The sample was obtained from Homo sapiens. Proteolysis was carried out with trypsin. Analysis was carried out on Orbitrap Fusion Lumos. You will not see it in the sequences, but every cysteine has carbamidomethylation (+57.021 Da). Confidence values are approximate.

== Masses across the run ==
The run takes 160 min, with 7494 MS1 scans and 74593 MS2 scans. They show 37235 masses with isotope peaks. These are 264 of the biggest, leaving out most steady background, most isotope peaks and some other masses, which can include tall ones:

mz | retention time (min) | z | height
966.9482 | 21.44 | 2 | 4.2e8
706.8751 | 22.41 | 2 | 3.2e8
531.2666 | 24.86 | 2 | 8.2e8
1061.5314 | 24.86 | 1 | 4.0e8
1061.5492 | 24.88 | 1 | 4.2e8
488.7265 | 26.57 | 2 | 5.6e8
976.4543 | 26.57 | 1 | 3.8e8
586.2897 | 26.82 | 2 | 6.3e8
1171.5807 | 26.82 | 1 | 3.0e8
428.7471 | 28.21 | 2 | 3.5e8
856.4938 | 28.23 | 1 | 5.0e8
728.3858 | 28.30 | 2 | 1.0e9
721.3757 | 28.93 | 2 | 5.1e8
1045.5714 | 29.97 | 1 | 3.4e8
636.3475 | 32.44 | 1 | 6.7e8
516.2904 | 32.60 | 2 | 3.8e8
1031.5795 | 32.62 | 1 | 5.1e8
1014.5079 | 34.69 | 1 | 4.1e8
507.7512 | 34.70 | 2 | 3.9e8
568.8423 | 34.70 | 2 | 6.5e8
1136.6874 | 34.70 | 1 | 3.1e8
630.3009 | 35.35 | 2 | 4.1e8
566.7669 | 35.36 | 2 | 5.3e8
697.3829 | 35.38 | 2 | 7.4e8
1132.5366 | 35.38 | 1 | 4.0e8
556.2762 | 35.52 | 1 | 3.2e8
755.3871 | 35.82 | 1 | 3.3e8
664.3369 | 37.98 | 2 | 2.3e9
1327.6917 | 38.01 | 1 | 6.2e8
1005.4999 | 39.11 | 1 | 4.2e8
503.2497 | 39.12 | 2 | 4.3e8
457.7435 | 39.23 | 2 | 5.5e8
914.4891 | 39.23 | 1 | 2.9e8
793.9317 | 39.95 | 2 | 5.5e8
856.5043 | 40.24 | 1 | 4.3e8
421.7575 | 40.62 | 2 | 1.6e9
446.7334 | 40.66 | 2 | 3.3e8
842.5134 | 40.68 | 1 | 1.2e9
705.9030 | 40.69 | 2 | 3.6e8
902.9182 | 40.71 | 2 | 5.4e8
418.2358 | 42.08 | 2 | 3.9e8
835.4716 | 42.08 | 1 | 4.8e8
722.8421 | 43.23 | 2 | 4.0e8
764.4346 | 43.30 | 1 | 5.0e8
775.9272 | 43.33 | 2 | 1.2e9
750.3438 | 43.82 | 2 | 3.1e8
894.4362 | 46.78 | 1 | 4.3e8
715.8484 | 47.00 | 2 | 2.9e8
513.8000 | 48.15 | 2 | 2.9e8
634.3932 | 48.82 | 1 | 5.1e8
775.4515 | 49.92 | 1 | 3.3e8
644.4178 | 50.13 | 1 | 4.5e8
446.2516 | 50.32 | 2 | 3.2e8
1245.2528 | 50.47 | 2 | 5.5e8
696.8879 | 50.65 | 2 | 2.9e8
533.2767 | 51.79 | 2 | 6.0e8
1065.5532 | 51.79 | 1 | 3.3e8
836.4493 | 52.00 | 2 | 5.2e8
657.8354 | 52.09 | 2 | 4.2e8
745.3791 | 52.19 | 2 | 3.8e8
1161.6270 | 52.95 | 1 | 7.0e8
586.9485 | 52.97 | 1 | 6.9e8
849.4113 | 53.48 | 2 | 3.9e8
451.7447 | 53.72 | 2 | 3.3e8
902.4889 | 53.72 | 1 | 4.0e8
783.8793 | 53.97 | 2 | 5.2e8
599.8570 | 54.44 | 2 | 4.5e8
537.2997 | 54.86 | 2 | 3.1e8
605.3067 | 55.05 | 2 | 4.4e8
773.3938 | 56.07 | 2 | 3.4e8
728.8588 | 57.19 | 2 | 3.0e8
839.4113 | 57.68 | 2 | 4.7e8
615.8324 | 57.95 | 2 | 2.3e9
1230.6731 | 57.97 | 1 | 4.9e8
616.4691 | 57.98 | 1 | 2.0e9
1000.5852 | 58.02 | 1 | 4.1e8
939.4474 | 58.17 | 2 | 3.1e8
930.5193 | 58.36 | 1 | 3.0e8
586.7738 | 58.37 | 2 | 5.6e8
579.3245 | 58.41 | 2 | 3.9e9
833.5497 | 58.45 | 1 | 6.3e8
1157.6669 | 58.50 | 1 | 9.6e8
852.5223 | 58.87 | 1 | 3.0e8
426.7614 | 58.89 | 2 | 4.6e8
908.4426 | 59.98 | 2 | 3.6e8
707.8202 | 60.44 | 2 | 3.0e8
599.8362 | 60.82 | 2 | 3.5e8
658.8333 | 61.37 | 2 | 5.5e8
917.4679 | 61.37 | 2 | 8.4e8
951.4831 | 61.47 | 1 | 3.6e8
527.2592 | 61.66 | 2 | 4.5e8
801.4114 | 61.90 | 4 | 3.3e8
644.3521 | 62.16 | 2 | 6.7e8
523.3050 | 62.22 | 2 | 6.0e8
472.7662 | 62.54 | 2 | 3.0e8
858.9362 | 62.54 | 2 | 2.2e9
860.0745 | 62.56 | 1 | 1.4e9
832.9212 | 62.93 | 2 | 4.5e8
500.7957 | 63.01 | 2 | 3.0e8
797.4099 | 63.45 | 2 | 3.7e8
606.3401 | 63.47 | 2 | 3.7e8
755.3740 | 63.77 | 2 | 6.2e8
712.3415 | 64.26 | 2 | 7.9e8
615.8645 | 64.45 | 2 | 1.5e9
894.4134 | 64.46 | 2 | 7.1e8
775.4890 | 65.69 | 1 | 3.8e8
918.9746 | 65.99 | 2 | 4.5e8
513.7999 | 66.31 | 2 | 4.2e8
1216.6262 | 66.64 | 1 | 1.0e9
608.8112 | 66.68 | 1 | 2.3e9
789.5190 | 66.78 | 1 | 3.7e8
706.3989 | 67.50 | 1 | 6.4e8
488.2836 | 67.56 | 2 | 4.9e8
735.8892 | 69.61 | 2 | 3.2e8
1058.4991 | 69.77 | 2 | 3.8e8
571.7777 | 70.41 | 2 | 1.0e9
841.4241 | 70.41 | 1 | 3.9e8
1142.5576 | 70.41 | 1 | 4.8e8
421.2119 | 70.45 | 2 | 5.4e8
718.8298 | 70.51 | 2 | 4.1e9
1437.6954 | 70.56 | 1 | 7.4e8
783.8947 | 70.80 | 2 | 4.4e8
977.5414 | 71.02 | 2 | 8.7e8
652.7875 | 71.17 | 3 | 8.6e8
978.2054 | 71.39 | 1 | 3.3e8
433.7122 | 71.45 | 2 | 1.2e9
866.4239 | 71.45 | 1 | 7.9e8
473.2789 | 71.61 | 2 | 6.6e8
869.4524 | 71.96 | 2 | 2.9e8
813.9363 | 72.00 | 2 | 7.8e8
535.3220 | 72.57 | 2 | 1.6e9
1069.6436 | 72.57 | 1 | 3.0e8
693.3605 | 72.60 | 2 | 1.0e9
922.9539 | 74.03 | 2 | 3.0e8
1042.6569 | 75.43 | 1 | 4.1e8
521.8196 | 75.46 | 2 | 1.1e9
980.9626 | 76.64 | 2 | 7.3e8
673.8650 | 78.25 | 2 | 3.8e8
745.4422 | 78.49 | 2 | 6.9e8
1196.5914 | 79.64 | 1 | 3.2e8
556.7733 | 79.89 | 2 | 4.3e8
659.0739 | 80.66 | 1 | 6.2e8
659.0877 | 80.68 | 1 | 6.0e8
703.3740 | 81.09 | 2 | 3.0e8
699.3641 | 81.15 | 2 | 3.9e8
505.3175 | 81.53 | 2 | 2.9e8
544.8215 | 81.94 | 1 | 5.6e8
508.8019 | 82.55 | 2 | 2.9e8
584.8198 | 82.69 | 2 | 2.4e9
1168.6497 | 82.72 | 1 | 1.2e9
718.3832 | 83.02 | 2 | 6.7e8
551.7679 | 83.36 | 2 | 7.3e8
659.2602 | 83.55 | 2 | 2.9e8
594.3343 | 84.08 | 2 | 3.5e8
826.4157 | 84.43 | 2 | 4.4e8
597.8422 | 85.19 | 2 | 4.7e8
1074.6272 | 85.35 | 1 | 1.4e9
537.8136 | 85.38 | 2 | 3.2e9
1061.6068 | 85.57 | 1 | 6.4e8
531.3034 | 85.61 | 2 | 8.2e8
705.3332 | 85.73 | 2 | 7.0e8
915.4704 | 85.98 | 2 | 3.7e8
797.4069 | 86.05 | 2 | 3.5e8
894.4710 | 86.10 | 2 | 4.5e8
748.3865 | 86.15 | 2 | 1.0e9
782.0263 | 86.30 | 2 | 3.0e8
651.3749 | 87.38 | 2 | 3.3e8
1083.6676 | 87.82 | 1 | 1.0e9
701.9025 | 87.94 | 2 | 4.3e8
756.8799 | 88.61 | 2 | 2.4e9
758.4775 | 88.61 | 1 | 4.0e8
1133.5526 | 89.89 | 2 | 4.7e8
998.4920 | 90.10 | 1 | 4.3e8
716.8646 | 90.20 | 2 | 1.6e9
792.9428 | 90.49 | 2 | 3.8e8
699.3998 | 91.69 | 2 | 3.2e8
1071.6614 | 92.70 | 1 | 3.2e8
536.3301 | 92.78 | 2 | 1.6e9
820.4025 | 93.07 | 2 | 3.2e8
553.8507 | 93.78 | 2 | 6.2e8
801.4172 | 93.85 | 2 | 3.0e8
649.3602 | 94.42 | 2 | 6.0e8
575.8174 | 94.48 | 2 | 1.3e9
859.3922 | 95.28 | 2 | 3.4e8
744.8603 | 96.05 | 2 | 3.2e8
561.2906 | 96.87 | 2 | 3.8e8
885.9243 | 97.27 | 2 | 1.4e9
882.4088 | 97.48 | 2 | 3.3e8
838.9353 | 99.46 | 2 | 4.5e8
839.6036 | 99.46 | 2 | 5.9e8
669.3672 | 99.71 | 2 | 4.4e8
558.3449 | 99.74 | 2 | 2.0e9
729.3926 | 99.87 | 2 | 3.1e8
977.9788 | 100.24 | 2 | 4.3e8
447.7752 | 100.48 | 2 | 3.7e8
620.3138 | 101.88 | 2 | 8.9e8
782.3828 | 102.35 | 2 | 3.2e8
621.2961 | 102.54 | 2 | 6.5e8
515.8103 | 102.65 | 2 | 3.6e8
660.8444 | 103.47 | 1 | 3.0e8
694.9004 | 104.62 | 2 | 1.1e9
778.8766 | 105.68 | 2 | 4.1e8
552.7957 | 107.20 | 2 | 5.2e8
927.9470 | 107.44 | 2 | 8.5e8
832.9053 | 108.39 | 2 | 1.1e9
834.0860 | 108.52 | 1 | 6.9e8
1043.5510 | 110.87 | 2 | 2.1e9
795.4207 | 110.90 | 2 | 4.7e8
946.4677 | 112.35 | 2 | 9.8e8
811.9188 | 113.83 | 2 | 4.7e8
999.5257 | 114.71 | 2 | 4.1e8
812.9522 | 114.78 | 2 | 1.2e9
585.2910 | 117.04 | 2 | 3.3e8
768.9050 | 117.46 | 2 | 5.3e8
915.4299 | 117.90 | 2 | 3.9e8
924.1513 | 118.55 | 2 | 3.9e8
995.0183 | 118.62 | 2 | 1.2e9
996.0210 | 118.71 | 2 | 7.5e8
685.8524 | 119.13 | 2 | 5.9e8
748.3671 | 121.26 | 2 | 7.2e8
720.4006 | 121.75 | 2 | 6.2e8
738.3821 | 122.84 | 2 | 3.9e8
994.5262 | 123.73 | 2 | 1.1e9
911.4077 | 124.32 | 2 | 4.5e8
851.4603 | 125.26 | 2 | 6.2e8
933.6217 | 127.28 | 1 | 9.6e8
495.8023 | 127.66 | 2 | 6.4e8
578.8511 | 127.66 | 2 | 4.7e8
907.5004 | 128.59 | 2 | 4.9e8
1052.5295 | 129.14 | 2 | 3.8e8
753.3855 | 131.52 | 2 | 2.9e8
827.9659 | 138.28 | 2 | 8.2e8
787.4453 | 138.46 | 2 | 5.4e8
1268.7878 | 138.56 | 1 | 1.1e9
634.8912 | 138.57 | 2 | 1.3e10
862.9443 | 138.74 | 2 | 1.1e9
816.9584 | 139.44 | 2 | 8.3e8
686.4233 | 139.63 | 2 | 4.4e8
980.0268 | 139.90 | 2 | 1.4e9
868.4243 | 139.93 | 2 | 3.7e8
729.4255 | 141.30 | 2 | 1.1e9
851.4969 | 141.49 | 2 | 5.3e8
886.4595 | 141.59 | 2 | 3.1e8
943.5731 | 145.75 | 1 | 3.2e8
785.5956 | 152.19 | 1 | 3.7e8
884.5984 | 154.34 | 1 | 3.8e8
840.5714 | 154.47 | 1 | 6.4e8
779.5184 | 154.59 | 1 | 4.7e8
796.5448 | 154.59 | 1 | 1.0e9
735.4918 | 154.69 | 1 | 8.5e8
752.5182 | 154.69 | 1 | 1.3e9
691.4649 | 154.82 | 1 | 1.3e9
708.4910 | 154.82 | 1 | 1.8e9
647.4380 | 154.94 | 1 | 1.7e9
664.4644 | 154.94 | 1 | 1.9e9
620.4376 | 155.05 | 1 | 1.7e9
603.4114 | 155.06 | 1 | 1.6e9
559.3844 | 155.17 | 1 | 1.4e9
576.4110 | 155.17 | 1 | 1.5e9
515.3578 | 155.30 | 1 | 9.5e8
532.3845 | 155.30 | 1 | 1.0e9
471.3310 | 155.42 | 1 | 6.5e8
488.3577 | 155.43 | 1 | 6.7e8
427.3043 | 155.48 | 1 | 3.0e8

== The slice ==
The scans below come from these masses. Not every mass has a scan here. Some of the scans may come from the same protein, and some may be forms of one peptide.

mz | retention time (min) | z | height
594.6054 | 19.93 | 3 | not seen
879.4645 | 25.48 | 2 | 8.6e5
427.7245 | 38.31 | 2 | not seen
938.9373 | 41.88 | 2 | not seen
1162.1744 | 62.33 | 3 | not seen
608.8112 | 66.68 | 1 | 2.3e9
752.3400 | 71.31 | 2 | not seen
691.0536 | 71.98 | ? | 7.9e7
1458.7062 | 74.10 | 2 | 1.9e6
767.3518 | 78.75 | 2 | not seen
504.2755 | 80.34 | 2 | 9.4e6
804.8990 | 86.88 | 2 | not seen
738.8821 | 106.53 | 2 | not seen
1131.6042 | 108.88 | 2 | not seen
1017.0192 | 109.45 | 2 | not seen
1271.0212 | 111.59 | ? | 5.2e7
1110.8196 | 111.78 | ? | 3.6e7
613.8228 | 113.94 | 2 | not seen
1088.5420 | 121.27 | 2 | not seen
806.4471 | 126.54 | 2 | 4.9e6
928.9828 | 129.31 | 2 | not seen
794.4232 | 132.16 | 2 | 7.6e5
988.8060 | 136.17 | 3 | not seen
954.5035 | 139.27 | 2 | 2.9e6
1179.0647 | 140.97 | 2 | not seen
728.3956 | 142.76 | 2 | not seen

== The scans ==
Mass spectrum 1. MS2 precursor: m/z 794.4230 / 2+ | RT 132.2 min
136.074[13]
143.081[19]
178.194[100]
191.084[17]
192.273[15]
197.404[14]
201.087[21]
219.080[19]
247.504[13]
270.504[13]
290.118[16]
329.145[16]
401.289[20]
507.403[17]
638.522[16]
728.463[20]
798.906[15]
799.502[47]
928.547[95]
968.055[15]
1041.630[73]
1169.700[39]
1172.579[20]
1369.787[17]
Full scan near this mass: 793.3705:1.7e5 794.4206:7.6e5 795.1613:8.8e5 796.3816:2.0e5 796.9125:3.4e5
Fragment annotation: 928.547 -> y8 | 1041.630 -> y9 | 799.502 -> y7 | 1169.700 -> y10 | 201.087 -> AE internal | 728.463 -> y6 | 401.289 -> y3 | 219.080 -> b2 | 1369.787 -> y12 | 191.084 -> a2 | 329.145 -> AEQ internal | 290.118 -> b3
Matches:
* SMAEQIEADVILLR, probability 99%
Source protein: GTP-binding protein 1 (GTPBP1, O00178)

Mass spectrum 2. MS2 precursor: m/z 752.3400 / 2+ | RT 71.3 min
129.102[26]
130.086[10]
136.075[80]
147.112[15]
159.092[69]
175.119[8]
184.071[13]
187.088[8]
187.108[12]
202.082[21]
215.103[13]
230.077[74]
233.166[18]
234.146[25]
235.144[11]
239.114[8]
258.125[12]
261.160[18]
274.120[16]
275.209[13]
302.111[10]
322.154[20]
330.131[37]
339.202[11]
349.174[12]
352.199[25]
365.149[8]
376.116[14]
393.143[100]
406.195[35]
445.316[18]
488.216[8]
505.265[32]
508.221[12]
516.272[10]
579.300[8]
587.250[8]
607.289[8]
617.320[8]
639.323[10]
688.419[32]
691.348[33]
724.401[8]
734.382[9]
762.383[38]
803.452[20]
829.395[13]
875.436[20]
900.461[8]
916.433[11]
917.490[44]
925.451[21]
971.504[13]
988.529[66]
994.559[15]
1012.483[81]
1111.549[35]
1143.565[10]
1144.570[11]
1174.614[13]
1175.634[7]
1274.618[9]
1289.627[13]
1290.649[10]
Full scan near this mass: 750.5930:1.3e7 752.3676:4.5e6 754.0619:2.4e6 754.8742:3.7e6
Fragment annotation: 393.143 -> b3 | 1012.483 -> y9 | 136.075 -> imm. Y | 230.077 -> b2 | 159.092 -> imm. W | 762.383 -> y7 | 406.195 -> y4 | 1111.549 -> y10 | 691.348 -> y6 | 505.265 -> y5 | 129.102 -> y1-H2O | 234.146 -> y2 | 925.451 -> y8 | 202.082 -> a2 | 147.112 -> y1 | 376.116 -> b3-NH3 | 258.125 -> AW internal | 508.221 -> SYAW internal | 349.174 -> y3 | 187.108 -> VS internal | 130.086 -> y1-NH3 | 1274.618 -> y11 | 365.149 -> a3
Matches:
* NDYVSYAWVGDSK, probability 99%
Source protein: Inositol polyphosphate 5-phosphatase K (INPP5K, Q9BT40)

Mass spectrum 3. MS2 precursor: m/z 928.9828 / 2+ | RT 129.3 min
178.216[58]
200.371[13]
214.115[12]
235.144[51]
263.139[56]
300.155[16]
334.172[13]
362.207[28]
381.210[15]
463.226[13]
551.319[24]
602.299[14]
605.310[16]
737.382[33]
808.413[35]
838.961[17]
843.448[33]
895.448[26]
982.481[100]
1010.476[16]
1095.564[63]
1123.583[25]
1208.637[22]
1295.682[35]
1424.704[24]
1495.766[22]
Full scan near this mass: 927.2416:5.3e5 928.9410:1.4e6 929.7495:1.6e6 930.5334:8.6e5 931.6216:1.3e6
Fragment annotation: 982.481 -> y10 | 1095.564 -> y11 | 263.139 -> b2 | 235.144 -> a2 | 808.413 -> y8 | 1295.682 -> y13 | 737.382 -> y7 | 362.207 -> b3 | 895.448 -> y9 | 1424.704 -> y14 | 551.319 -> y5 | 1208.637 -> y12 | 1495.766 -> y15 | 300.155 -> VAE internal | 381.210 -> y3 | 334.172 -> YVA internal
Matches:
* VYVAESLISSAGEGLFSK, probability 99%
Source protein: Histone-lysine N-methyltransferase SETD7 (SETD7, Q8WTS6)

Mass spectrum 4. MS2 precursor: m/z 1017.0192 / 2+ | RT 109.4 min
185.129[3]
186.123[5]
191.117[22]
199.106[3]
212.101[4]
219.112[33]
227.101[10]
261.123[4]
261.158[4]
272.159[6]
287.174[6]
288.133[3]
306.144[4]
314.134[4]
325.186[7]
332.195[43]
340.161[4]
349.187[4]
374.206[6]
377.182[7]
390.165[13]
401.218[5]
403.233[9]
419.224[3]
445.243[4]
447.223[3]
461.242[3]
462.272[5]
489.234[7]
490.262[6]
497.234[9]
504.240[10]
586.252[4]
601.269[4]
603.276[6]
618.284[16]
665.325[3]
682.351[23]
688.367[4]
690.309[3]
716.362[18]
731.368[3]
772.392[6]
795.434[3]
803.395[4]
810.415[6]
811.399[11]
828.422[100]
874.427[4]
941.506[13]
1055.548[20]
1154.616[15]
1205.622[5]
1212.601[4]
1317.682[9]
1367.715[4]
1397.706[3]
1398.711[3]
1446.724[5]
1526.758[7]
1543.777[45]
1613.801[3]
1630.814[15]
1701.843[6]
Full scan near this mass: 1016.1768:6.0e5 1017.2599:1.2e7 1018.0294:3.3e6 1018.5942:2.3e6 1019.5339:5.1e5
Fragment annotation: nothing assigned
Matches: no peptide assigned

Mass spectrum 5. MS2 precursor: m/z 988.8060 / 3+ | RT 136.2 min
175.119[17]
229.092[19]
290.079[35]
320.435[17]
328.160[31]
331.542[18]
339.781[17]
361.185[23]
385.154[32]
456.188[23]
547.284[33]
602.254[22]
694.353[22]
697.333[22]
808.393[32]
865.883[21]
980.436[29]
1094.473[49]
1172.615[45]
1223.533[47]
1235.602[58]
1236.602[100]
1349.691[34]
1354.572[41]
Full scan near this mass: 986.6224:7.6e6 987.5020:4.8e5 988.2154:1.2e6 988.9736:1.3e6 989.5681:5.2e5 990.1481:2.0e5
Fragment annotation: 1094.473 -> y10 | 1223.533 -> y11 | 1354.572 -> y12 | 290.079 -> b2 | 547.284 -> y5 | 385.154 -> b3-H2O | 808.393 -> y7 | 980.436 -> y9 | 361.185 -> y3 | 456.188 -> b4-H2O | 697.333 -> b6-H2O | 694.353 -> y6 | 602.254 -> b5 | 175.119 -> y1
Matches:
* ECIAQLPLKLESEVMENGDNFSVGER, probability 90%
Source protein: ATP-binding cassette sub-family C member 5 (ABCC5, O15440)

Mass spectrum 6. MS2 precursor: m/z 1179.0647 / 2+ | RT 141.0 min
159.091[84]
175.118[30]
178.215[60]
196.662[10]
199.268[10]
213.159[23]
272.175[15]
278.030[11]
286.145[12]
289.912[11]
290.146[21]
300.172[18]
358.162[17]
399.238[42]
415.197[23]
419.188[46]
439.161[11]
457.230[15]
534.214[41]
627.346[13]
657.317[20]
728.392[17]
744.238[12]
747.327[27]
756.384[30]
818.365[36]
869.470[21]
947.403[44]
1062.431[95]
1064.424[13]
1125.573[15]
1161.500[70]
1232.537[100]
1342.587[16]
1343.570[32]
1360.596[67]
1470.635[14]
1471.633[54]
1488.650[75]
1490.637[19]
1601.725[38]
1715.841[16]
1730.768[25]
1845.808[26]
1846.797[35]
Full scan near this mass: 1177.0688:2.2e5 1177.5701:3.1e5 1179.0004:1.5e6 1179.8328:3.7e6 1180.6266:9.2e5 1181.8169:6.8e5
Fragment annotation: 1232.537 -> y9 | 1488.650 -> y11 | 1360.596 -> y10 | 1471.633 -> y11-NH3 | 1601.725 -> y12 | 1343.570 -> y10-NH3 | 756.384 -> b6 | 175.118 -> y1 | 1730.768 -> y13 | 869.470 -> b7 | 728.392 -> a6 | 1342.587 -> y10-H2O | 1125.573 -> b9 | 1470.635 -> y11-H2O | 627.346 -> b5 | 286.145 -> y2-NH3
Matches:
* EKQLQELQQQQEEEER[Deamidated]QR, probability 80%
Source protein: Nitric oxide-associated protein 1 (NOA1, Q8NC60), if the peptide is right

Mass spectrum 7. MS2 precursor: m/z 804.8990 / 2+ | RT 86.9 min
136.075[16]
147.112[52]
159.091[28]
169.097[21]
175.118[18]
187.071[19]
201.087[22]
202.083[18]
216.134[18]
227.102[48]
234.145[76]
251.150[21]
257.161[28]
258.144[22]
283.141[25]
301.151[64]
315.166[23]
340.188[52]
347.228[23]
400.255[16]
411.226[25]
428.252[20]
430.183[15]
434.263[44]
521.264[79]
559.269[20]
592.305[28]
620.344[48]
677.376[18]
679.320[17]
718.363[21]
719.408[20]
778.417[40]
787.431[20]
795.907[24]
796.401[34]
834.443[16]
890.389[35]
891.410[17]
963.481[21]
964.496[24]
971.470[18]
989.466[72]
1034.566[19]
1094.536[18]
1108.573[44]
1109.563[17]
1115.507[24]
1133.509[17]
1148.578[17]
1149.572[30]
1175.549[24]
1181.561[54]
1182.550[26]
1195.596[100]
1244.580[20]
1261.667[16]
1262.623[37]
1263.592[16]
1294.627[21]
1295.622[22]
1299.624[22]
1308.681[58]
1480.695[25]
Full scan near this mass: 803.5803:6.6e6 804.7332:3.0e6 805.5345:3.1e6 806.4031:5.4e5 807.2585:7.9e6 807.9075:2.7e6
Fragment annotation: 234.145 -> y2 | 989.466 -> b9 | 1181.561 -> y10 | 147.112 -> y1 | 620.344 -> y5 | 434.263 -> y4 | 890.389 -> b8 | 796.401 -> prec-NH3 2+ | 159.091 -> imm. W | 1480.695 -> y13 | 411.226 -> b4-NH3 | 1175.549 -> b10 | 795.907 -> prec-H2O 2+ | 347.228 -> y3 | 315.166 -> b3 | 1295.622 -> y11 isotope | 1294.627 -> y11 | 963.481 -> y8 | 169.097 -> b2-NH3 | 428.252 -> b4 | 1244.580 -> b11-H2O | 719.408 -> y6 | 187.071 -> GE internal | 216.134 -> y2-H2O | 1094.536 -> y9 | 679.320 -> b12-H2O 2+ | 400.255 -> a4 | 834.443 -> y7
Matches:
* KGELSMEDVWSLSK, probability 99%
Source protein: ATP-binding cassette sub-family C member 5 (ABCC5, O15440)

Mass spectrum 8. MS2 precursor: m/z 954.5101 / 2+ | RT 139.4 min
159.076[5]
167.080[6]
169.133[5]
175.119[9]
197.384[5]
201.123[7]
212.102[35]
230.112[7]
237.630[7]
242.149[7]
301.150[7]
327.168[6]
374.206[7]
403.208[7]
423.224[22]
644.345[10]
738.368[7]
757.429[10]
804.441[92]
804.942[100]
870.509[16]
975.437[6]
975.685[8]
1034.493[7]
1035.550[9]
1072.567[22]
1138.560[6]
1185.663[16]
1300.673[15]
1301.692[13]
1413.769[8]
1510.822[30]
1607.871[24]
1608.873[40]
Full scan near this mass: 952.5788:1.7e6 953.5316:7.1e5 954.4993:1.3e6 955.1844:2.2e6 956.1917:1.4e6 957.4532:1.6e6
Fragment annotation: 804.942 -> y14 2+ isotope | 804.441 -> y14 2+ | 1608.873 -> y14 isotope | 212.102 -> b3-H2O | 1510.822 -> y13 | 1607.871 -> y14 | 1072.567 -> y9 | 423.224 -> PPLD internal | 1185.663 -> y10 | 870.509 -> y7 | 1300.673 -> y11 | 644.345 -> y5 | 757.429 -> y6 | 175.119 -> y1 | 1413.769 -> y12 | 403.208 -> y3 | 301.150 -> b4 | 230.112 -> b3 | 201.123 -> LS internal | 242.149 -> LQ internal | 327.168 -> SAAP internal | 159.076 -> b2
Matches:
* ASAAPPLDLSDLLQLNNR, probability 99%
Source protein: Inositol polyphosphate 5-phosphatase K (INPP5K, Q9BT40)

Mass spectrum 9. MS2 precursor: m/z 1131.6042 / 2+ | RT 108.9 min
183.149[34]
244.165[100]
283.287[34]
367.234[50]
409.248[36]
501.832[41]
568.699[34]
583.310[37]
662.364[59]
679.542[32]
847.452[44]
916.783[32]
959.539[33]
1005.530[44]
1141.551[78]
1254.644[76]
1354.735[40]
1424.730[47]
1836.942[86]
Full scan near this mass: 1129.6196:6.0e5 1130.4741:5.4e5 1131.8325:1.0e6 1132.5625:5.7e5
Fragment annotation: 244.165 -> y2 | 1836.942 -> y18 | 1141.551 -> y11 | 1254.644 -> y12 | 1424.730 -> y14 | 847.452 -> y9 | 583.310 -> PSDIAV internal | 409.248 -> b4-NH3
Matches:
* SKPLPSDIAVIMYTSGSTGLPK, probability 90%
Source protein: Fatty acid CoA ligase Acsl3 (ACSL3, O95573)

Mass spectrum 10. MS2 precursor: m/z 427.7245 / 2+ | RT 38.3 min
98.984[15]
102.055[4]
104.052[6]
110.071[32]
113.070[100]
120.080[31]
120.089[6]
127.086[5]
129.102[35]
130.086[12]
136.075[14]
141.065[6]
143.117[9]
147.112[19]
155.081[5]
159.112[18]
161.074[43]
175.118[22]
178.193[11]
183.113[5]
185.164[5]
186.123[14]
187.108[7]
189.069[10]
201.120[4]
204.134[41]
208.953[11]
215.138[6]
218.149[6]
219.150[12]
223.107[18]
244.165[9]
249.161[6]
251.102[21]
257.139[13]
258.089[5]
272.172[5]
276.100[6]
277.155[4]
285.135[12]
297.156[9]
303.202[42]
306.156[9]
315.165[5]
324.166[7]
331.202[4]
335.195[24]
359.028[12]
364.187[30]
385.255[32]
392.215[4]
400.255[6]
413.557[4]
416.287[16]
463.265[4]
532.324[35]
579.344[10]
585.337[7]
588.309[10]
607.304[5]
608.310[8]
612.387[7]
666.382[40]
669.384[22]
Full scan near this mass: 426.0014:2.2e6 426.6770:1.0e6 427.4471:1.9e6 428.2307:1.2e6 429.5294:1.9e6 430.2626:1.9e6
Fragment annotation: 161.074 -> a2 | 303.202 -> y3 | 204.134 -> y2 | 666.382 -> y6 | 129.102 -> y1-H2O | 364.187 -> SYI internal | 147.112 -> y1 | 416.287 -> y4 | 136.075 -> imm. Y | 186.123 -> y2-H2O | 130.086 -> y1-NH3 | 189.069 -> b2 | 579.344 -> y5 | 187.108 -> y2-NH3 | 104.052 -> imm. M | 276.100 -> b3 | 258.089 -> b3-H2O
Matches:
* GMSYIVGK, probability 99%
Source protein: 5'-nucleotidase domain-containing protein 3 (NT5DC3, Q86UY8)
Probably mixed in: SVHFPLR (2+, m/z 428.24): 175.118 -> y1 | 324.166 -> b3 | 385.255 -> y3 | 532.324 -> y4 | 669.384 -> y5

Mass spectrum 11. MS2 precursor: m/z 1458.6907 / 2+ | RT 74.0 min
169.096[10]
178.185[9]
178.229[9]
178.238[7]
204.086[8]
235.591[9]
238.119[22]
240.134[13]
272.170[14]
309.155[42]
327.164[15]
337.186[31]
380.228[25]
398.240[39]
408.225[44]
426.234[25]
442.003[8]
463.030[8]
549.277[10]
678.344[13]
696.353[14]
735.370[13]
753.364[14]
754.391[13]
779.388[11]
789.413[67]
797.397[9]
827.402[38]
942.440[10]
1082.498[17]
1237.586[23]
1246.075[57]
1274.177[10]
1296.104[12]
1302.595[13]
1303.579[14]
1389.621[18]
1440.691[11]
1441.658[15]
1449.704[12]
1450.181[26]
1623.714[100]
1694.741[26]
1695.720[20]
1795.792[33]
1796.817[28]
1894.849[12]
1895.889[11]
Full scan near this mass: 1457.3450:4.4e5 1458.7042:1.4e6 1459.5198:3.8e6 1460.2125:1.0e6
Fragment annotation: 1623.714 -> y13 | 1246.075 -> y22 2+ | 408.225 -> b5-H2O | 309.155 -> b4-H2O | 398.240 -> a5 | 827.402 -> y6 | 1795.792 -> y15 | 1694.741 -> y14 | 1450.181 -> prec-NH3 2+ | 426.234 -> b5 | 1237.586 -> y22-NH3 2+ | 1389.621 -> y11 | 1082.498 -> y19 2+ | 327.164 -> b4 | 753.364 -> b8 | 272.170 -> y2 | 240.134 -> b3 | 1302.595 -> y10 | 735.370 -> b8-H2O | 1894.849 -> y16 | 1449.704 -> prec-H2O 2+ | 169.096 -> b2 | 942.440 -> y7
Matches:
* APASVPETPTAVTAPHSSSWDTYYQPR, probability 99%
Source protein: Phosphatidylserine lipase ABHD16A (ABHD16A, O95870)

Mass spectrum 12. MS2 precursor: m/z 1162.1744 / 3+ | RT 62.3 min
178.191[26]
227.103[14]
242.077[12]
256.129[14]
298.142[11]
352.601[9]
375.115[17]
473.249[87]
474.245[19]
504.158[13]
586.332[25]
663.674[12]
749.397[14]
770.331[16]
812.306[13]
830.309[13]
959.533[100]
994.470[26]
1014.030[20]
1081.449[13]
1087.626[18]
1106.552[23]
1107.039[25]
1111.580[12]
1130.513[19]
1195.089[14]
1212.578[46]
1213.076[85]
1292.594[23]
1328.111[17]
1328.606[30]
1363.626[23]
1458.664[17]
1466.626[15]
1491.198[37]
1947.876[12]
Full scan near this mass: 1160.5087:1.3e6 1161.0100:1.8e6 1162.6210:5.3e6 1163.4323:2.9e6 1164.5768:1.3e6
Fragment annotation: 959.533 -> y8 | 473.249 -> y4 | 1213.076 -> y21 2+ isotope | 1212.578 -> y21 2+ | 1491.198 -> y27 2+ | 1328.606 -> y23 2+ isotope | 586.332 -> y5 | 1292.594 -> y22 2+ | 1363.626 -> y24 2+ | 1087.626 -> y9 | 375.115 -> b4 | 1328.111 -> y23 2+ | 227.103 -> EP internal | 749.397 -> y6 | 256.129 -> PGT internal | 504.158 -> b5 | 830.309 -> b9 | 812.306 -> b9-H2O | 242.077 -> b3-H2O
Matches:
* DGSDEPGTAACPN[Deamidated]GSFHCTNTGYKPLYIPSNR, probability 80%
* DGSDEPGTAACPNGSFHCTN[Deamidated]TGYKPLYIPSNR, probability 10%
Too few site-determining ions to place the modification firmly.
Source protein: Glucosidase 2 subunit beta (PRKCSH, P14314)

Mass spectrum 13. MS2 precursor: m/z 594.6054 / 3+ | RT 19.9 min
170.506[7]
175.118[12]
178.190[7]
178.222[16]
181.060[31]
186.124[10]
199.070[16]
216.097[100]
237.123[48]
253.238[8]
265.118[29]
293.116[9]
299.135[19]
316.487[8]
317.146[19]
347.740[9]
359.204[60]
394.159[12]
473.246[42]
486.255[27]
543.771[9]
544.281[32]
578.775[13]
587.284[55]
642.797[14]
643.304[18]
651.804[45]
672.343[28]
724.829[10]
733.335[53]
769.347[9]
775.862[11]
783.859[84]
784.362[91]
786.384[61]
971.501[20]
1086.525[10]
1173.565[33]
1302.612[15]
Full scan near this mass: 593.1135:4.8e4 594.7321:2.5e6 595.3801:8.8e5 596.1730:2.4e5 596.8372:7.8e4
Fragment annotation: 216.097 -> b2 | 784.362 -> y14 2+ isotope | 783.859 -> y14 2+ | 786.384 -> y7 | 359.204 -> y3 | 587.284 -> y11 2+ | 733.335 -> y13 2+ | 237.123 -> TY-CO internal | 651.804 -> y12 2+ | 473.246 -> y4 | 1173.565 -> y11 | 544.281 -> y5 | 265.118 -> TY internal | 672.343 -> y6 | 486.255 -> y9 2+ | 971.501 -> y9 | 299.135 -> b3-H2O | 317.146 -> b3 | 643.304 -> y12-H2O 2+ isotope | 199.070 -> b2-NH3 | 1302.612 -> y12 | 642.797 -> y12-H2O 2+ | 578.775 -> y11-NH3 2+ | 394.159 -> TYE internal | 175.118 -> y1 | 1086.525 -> y10 | 186.124 -> GK internal | 724.829 -> y13-NH3 2+ | 543.771 -> y10 2+
Matches:
* SQTYESDGKNQANPSR, probability 99%
Source protein: Disintegrin and metalloproteinase domain-containing protein 9 (ADAM9, Q13443)

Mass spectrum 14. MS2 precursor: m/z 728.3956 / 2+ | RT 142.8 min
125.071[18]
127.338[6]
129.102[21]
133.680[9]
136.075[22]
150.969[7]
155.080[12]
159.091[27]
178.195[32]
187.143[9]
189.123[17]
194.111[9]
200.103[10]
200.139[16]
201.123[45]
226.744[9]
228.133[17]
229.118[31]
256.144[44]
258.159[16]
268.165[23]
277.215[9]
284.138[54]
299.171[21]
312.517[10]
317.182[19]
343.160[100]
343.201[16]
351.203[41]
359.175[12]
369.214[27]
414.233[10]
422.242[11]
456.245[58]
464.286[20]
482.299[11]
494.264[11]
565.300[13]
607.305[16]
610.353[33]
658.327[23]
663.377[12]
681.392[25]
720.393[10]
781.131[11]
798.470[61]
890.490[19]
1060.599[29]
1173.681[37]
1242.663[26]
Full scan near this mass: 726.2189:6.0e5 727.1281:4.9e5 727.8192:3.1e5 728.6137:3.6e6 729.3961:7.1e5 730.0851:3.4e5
Fragment annotation: 343.160 -> b3 | 798.470 -> y8 | 456.245 -> b4 | 201.123 -> a2 | 610.353 -> PGLTIQ internal | 229.118 -> b2 | 369.214 -> PGLT internal | 658.327 -> b6 | 268.165 -> PGL internal | 299.171 -> y3-H2O | 317.182 -> y3 | 189.123 -> y2 | 359.175 -> NLM internal | 482.299 -> PGLTI internal | 414.233 -> TIQA internal
Matches:
* DLNLMAPGLTIQAV, probability 90%
Source protein: Erlin-1 (ERLIN1, O75477)

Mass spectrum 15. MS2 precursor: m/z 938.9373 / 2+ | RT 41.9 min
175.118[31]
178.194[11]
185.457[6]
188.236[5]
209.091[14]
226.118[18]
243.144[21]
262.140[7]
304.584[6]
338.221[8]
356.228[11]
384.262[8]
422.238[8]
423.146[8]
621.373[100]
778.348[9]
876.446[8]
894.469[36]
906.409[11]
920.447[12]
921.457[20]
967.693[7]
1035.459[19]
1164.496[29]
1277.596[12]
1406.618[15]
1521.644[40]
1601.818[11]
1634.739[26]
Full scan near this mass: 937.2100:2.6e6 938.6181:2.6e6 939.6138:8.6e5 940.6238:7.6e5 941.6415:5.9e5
Fragment annotation: 1521.644 -> y12 | 175.118 -> y1 | 1164.496 -> y9 | 1634.739 -> y13 | 243.144 -> b2 | 1035.459 -> y8 | 226.118 -> b2-NH3 | 1406.618 -> y11 | 356.228 -> b3 | 906.409 -> y7 | 778.348 -> y6 | 338.221 -> b3-H2O
Matches:
* NKIDELEEQCSEINR, probability 99%
Source protein: Homer protein homolog 2 (HOMER2, Q9NSB8)

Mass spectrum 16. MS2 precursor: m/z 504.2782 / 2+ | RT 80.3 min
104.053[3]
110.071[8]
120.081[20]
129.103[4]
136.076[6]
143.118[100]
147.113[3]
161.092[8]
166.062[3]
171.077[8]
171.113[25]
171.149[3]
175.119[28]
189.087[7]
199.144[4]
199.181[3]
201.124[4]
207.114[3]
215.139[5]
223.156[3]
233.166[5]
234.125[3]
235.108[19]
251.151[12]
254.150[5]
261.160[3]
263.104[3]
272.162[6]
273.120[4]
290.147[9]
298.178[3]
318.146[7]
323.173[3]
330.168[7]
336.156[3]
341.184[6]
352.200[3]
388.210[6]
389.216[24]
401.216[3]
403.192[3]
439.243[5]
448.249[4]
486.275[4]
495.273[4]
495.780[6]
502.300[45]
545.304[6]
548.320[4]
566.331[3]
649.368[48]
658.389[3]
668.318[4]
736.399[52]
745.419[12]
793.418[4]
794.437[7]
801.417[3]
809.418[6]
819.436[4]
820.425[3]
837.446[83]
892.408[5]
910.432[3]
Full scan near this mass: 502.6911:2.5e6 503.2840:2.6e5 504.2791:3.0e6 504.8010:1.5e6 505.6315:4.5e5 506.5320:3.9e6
Fragment annotation: 143.118 -> a2 | 837.446 -> y7 | 736.399 -> y6 | 649.368 -> y5 | 502.300 -> y4 | 175.119 -> y1 | 171.113 -> b2 | 389.216 -> y3 | 120.081 -> imm. F | 235.108 -> SF internal | 290.147 -> y2 | 171.077 -> TS-H2O internal | 161.092 -> TS-CO internal | 189.087 -> TS internal | 318.146 -> TSF-H2O internal | 272.162 -> b3 | 341.184 -> b4-H2O | 215.139 -> IT internal | 233.166 -> FL-CO internal | 254.150 -> b3-H2O | 819.436 -> y7-H2O | 495.273 -> prec-H2O 2+ | 273.120 -> y2-NH3 | 261.160 -> FL internal | 207.114 -> SF-CO internal | 336.156 -> TSF internal | 820.425 -> y7-NH3
Matches:
* GITSFLVDR, probability 99%
Source protein: Short/branched chain specific acyl-CoA dehydrogenase, mitochondrial (ACADSB, P45954)

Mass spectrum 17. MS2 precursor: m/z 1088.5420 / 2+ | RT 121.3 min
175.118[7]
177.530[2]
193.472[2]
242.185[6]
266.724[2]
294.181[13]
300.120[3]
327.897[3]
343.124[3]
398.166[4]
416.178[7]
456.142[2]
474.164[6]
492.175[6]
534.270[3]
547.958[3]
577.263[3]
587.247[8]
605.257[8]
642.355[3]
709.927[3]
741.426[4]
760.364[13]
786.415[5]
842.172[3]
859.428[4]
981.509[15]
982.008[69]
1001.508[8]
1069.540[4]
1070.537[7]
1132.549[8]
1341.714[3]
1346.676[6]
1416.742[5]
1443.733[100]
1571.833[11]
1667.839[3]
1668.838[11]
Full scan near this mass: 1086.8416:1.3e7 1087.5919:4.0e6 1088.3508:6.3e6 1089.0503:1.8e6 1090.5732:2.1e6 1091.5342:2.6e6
Fragment annotation: 1443.733 -> y13 | 760.364 -> y6 | 1571.833 -> y14 | 587.247 -> b6-H2O | 1001.508 -> y9 | 1132.549 -> y10 | 605.257 -> b6 | 175.118 -> y1 | 1346.676 -> y12 | 492.175 -> b5 | 474.164 -> b5-H2O | 242.185 -> LK internal | 786.415 -> y14 2+ | 859.428 -> y7 | 534.270 -> y4 | 343.124 -> b4-H2O | 577.263 -> a6
Matches:
* GDTSMLKPTLMAAVPEIMDR, probability 99%
Source protein: Fatty acid CoA ligase Acsl3 (ACSL3, O95573)

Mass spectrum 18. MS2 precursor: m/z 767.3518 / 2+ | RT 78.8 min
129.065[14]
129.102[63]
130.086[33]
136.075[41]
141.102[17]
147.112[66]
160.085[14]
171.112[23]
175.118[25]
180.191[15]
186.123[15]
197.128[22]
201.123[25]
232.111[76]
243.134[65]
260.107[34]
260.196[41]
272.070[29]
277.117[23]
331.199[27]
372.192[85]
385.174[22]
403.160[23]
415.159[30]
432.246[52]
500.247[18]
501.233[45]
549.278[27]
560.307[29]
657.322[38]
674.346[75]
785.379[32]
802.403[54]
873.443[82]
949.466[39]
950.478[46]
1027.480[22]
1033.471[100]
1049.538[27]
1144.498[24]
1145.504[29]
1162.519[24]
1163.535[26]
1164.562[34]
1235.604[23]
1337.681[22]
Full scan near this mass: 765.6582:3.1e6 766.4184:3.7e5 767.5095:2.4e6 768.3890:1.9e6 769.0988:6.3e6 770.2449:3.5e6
Fragment annotation: 1033.471 -> y9 | 372.192 -> b3 | 873.443 -> y8 | 674.346 -> y6 | 147.112 -> y1 | 243.134 -> LE internal | 129.102 -> y1-H2O | 802.403 -> y7 | 432.246 -> y4 | 501.233 -> b4 | 260.196 -> y2 | 657.322 -> y6-NH3 | 130.086 -> y1-NH3 | 785.379 -> y7-NH3 | 415.159 -> NQGD internal | 560.307 -> y5 | 1145.504 -> y10-H2O isotope | 1144.498 -> y10-H2O | 1162.519 -> y10
Matches:
* [Gln->pyro-Glu]-QFLECAQNQGDIK, probability 99%
Source protein: Coiled-coil-helix-coiled-coil-helix domain-containing protein 2 (CHCHD2, Q9Y6H1) (or a close relative)

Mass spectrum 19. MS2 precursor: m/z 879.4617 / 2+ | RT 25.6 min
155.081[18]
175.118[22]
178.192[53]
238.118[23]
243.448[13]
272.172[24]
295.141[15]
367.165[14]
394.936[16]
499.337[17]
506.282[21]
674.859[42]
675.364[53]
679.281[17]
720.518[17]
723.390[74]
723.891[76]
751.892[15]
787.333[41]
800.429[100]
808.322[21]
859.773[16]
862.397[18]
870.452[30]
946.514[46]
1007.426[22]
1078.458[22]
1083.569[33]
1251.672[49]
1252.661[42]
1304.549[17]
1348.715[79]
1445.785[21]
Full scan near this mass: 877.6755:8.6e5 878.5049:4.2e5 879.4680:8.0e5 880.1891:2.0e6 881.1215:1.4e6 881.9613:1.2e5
Fragment annotation: 800.429 -> y16 2+ | 1348.715 -> y13 | 723.891 -> y14 2+ isotope | 723.390 -> y14 2+ | 675.364 -> b15 2+ | 1251.672 -> y12 | 946.514 -> y9 | 1252.661 -> b14 | 674.859 -> y13 2+ | 1083.569 -> y10 | 870.452 -> prec-H2O 2+ | 272.172 -> y2 | 238.118 -> b3-H2O | 175.118 -> y1 | 1445.785 -> y14 | 506.282 -> y4 | 155.081 -> PG internal | 751.892 -> y15 2+ | 295.141 -> b4-H2O
Matches:
* GTPGPPPAHGAALQPHPR, probability 99%
Source protein: Thyroid receptor-interacting protein 6 (TRIP6, Q15654)

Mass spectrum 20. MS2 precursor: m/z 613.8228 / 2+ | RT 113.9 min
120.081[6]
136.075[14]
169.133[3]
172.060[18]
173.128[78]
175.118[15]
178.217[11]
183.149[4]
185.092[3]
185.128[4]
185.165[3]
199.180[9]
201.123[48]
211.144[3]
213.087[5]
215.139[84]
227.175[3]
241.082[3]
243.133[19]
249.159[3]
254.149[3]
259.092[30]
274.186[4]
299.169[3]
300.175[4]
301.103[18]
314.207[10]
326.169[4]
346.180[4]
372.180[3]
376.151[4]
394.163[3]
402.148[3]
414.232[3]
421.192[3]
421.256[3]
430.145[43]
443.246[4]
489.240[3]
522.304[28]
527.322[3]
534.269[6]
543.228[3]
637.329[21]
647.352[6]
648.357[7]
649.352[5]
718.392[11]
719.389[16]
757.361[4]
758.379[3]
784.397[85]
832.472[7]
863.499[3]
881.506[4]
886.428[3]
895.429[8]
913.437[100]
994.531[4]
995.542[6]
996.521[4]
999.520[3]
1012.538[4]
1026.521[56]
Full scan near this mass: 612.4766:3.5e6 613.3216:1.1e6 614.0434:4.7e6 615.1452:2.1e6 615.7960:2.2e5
Fragment annotation: nothing assigned
Matches: unidentified

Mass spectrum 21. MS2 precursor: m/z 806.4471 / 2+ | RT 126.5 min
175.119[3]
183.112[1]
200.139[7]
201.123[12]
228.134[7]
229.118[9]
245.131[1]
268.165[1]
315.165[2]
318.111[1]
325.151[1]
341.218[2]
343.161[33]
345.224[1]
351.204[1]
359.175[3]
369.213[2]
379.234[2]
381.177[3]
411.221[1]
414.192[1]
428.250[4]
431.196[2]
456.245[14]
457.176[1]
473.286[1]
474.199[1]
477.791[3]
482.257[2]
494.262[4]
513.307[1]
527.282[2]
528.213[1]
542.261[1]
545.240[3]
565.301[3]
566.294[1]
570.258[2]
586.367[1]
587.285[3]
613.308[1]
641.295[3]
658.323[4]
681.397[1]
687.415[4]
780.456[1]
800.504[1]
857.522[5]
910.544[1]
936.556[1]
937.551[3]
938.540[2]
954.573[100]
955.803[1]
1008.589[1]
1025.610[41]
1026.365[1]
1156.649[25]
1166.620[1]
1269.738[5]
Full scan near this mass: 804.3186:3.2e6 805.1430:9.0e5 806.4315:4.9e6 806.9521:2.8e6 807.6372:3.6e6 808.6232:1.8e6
Relative to scan 14, the neutral mass is about 156.10 Da heavier. Shared peaks include that scan's b2, b3, b4 and b6. Shifted by that mass: scan 14's y2 to 345.224 (y3 here), y3 to 473.286 (y4 here), y8 to 954.573 (y9 here).
Fragment annotation: 954.573 -> y9 | 1025.610 -> y10 | 343.161 -> b3 | 1156.649 -> y11 | 456.245 -> b4 | 201.123 -> a2 | 229.118 -> b2 | 228.134 -> LN internal | 200.139 -> LN-CO internal | 857.522 -> y8 | 1269.738 -> y12 | 658.323 -> b6 | 428.250 -> a4 | 687.415 -> y6 | 175.119 -> y1 | 359.175 -> NLM internal | 587.285 -> b5 | 477.791 -> y9 2+ | 937.551 -> y9-NH3 | 641.295 -> b6-NH3 | 341.218 -> LNL internal | 315.165 -> a3 | 369.213 -> PGLT internal | 570.258 -> b5-NH3 | 586.367 -> y5 | 1008.589 -> y10-NH3 | 513.307 -> y10 2+ | 473.286 -> y4 | 245.131 -> LM internal | 325.151 -> b3-H2O | 936.556 -> y9-H2O | 345.224 -> y3 | 800.504 -> y7 | 268.165 -> PGL internal
Matches:
* DLNLMAPGLTIQAVR, probability 99%
Source protein: Erlin-1 (ERLIN1, O75477)

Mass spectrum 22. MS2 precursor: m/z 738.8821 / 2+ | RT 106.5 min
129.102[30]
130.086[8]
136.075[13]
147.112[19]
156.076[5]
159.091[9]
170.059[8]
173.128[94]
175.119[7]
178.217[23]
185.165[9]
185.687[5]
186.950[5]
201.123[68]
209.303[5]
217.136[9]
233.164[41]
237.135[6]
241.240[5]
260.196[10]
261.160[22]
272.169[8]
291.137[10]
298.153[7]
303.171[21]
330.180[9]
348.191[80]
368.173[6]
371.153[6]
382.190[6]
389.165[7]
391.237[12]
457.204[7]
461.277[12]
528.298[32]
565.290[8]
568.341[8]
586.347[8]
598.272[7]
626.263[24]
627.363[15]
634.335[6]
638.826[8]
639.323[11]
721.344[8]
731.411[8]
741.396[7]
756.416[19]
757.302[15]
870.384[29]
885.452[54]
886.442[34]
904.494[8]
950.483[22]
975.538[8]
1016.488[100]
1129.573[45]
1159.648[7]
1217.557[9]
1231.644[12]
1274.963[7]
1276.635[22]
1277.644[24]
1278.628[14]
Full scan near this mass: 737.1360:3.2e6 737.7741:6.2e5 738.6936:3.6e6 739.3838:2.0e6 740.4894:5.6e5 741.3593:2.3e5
Fragment annotation: 1016.488 -> y8 | 173.128 -> a2 | 348.191 -> b3 | 201.123 -> b2 | 885.452 -> y7 | 1129.573 -> y9 | 233.164 -> LF-CO internal | 528.298 -> y4 | 129.102 -> y1-H2O | 1277.644 -> y10 isotope | 261.160 -> LF internal | 1276.635 -> y10 | 147.112 -> y1 | 627.363 -> y5 | 391.237 -> y3 | 461.277 -> b4 | 639.323 -> y10 2+ isotope | 260.196 -> y2 | 330.180 -> b3-H2O | 1217.557 -> b10 | 130.086 -> y1-NH3 | 638.826 -> y10 2+ | 565.290 -> y9 2+ | 237.135 -> VH internal | 368.173 -> VHM internal | 382.190 -> HMI internal
Matches:
* SLFLMEEVHMIK, probability 99%
Source protein: ATP-binding cassette sub-family C member 5 (ABCC5, O15440)

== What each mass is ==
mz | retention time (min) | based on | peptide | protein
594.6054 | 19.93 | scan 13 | SQTYESDGKNQANPSR | ADAM9
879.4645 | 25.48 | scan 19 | GTPGPPPAHGAALQPHPR | TRIP6
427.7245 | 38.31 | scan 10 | GMSYIVGK | NT5DC3
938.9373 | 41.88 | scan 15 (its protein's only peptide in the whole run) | NKIDELEEQCSEINR | HOMER2 (rests on one peptide)
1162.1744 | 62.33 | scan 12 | DGSDEPGTAACPN[Deamidated]GSFHCTNTGYKPLYIPSNR (site uncertain) | PRKCSH
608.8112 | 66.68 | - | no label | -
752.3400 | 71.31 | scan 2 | NDYVSYAWVGDSK | INPP5K
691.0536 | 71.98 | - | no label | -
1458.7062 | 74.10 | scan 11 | APASVPETPTAVTAPHSSSWDTYYQPR | ABHD16A
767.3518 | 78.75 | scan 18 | [Gln->pyro-Glu]-QFLECAQNQGDIK | CHCHD2 (or a close relative)
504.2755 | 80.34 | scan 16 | GITSFLVDR | ACADSB
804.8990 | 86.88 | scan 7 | KGELSMEDVWSLSK | ABCC5
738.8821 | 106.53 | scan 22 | SLFLMEEVHMIK | ABCC5
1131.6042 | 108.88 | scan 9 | SKPLPSDIAVIMYTSGSTGLPK | ACSL3
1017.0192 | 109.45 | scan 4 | no label | -
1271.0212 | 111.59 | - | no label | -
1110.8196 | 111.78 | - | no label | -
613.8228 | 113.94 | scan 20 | no label | -
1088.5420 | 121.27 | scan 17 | GDTSMLKPTLMAAVPEIMDR | ACSL3
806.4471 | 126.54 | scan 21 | DLNLMAPGLTIQAVR | ERLIN1
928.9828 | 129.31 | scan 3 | VYVAESLISSAGEGLFSK | SETD7
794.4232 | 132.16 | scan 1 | SMAEQIEADVILLR | GTPBP1
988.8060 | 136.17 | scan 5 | ECIAQLPLKLESEVMENGDNFSVGER | ABCC5
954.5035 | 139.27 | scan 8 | ASAAPPLDLSDLLQLNNR | INPP5K
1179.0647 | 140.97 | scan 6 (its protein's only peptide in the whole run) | EKQLQELQQQQEEEER[Deamidated]QR (uncertain) | NOA1, if the peptide is right (rests on one peptide)
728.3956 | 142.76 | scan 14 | DLNLMAPGLTIQAV | ERLIN1

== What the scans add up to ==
- Scans 2 and 8: 2 peptides of Inositol polyphosphate 5-phosphatase K (INPP5K, Q9BT40). These scans cover residues 24-41 and 374-386 of its 448 residues.
- Scans 5, 7 and 22: 3 peptides of ATP-binding cassette sub-family C member 5 (ABCC5, O15440). These scans cover residues 125-138, 469-480 and 1310-1335 of its 1437 residues.
- Scans 9 and 17: 2 peptides of Fatty acid CoA ligase Acsl3 (ACSL3, O95573). These scans cover residues 274-295 and 370-389 of its 720 residues.
- Scans 14 and 21: 2 peptides of Erlin-1 (ERLIN1, O75477). These scans cover residues 157-171 of its 348 residues.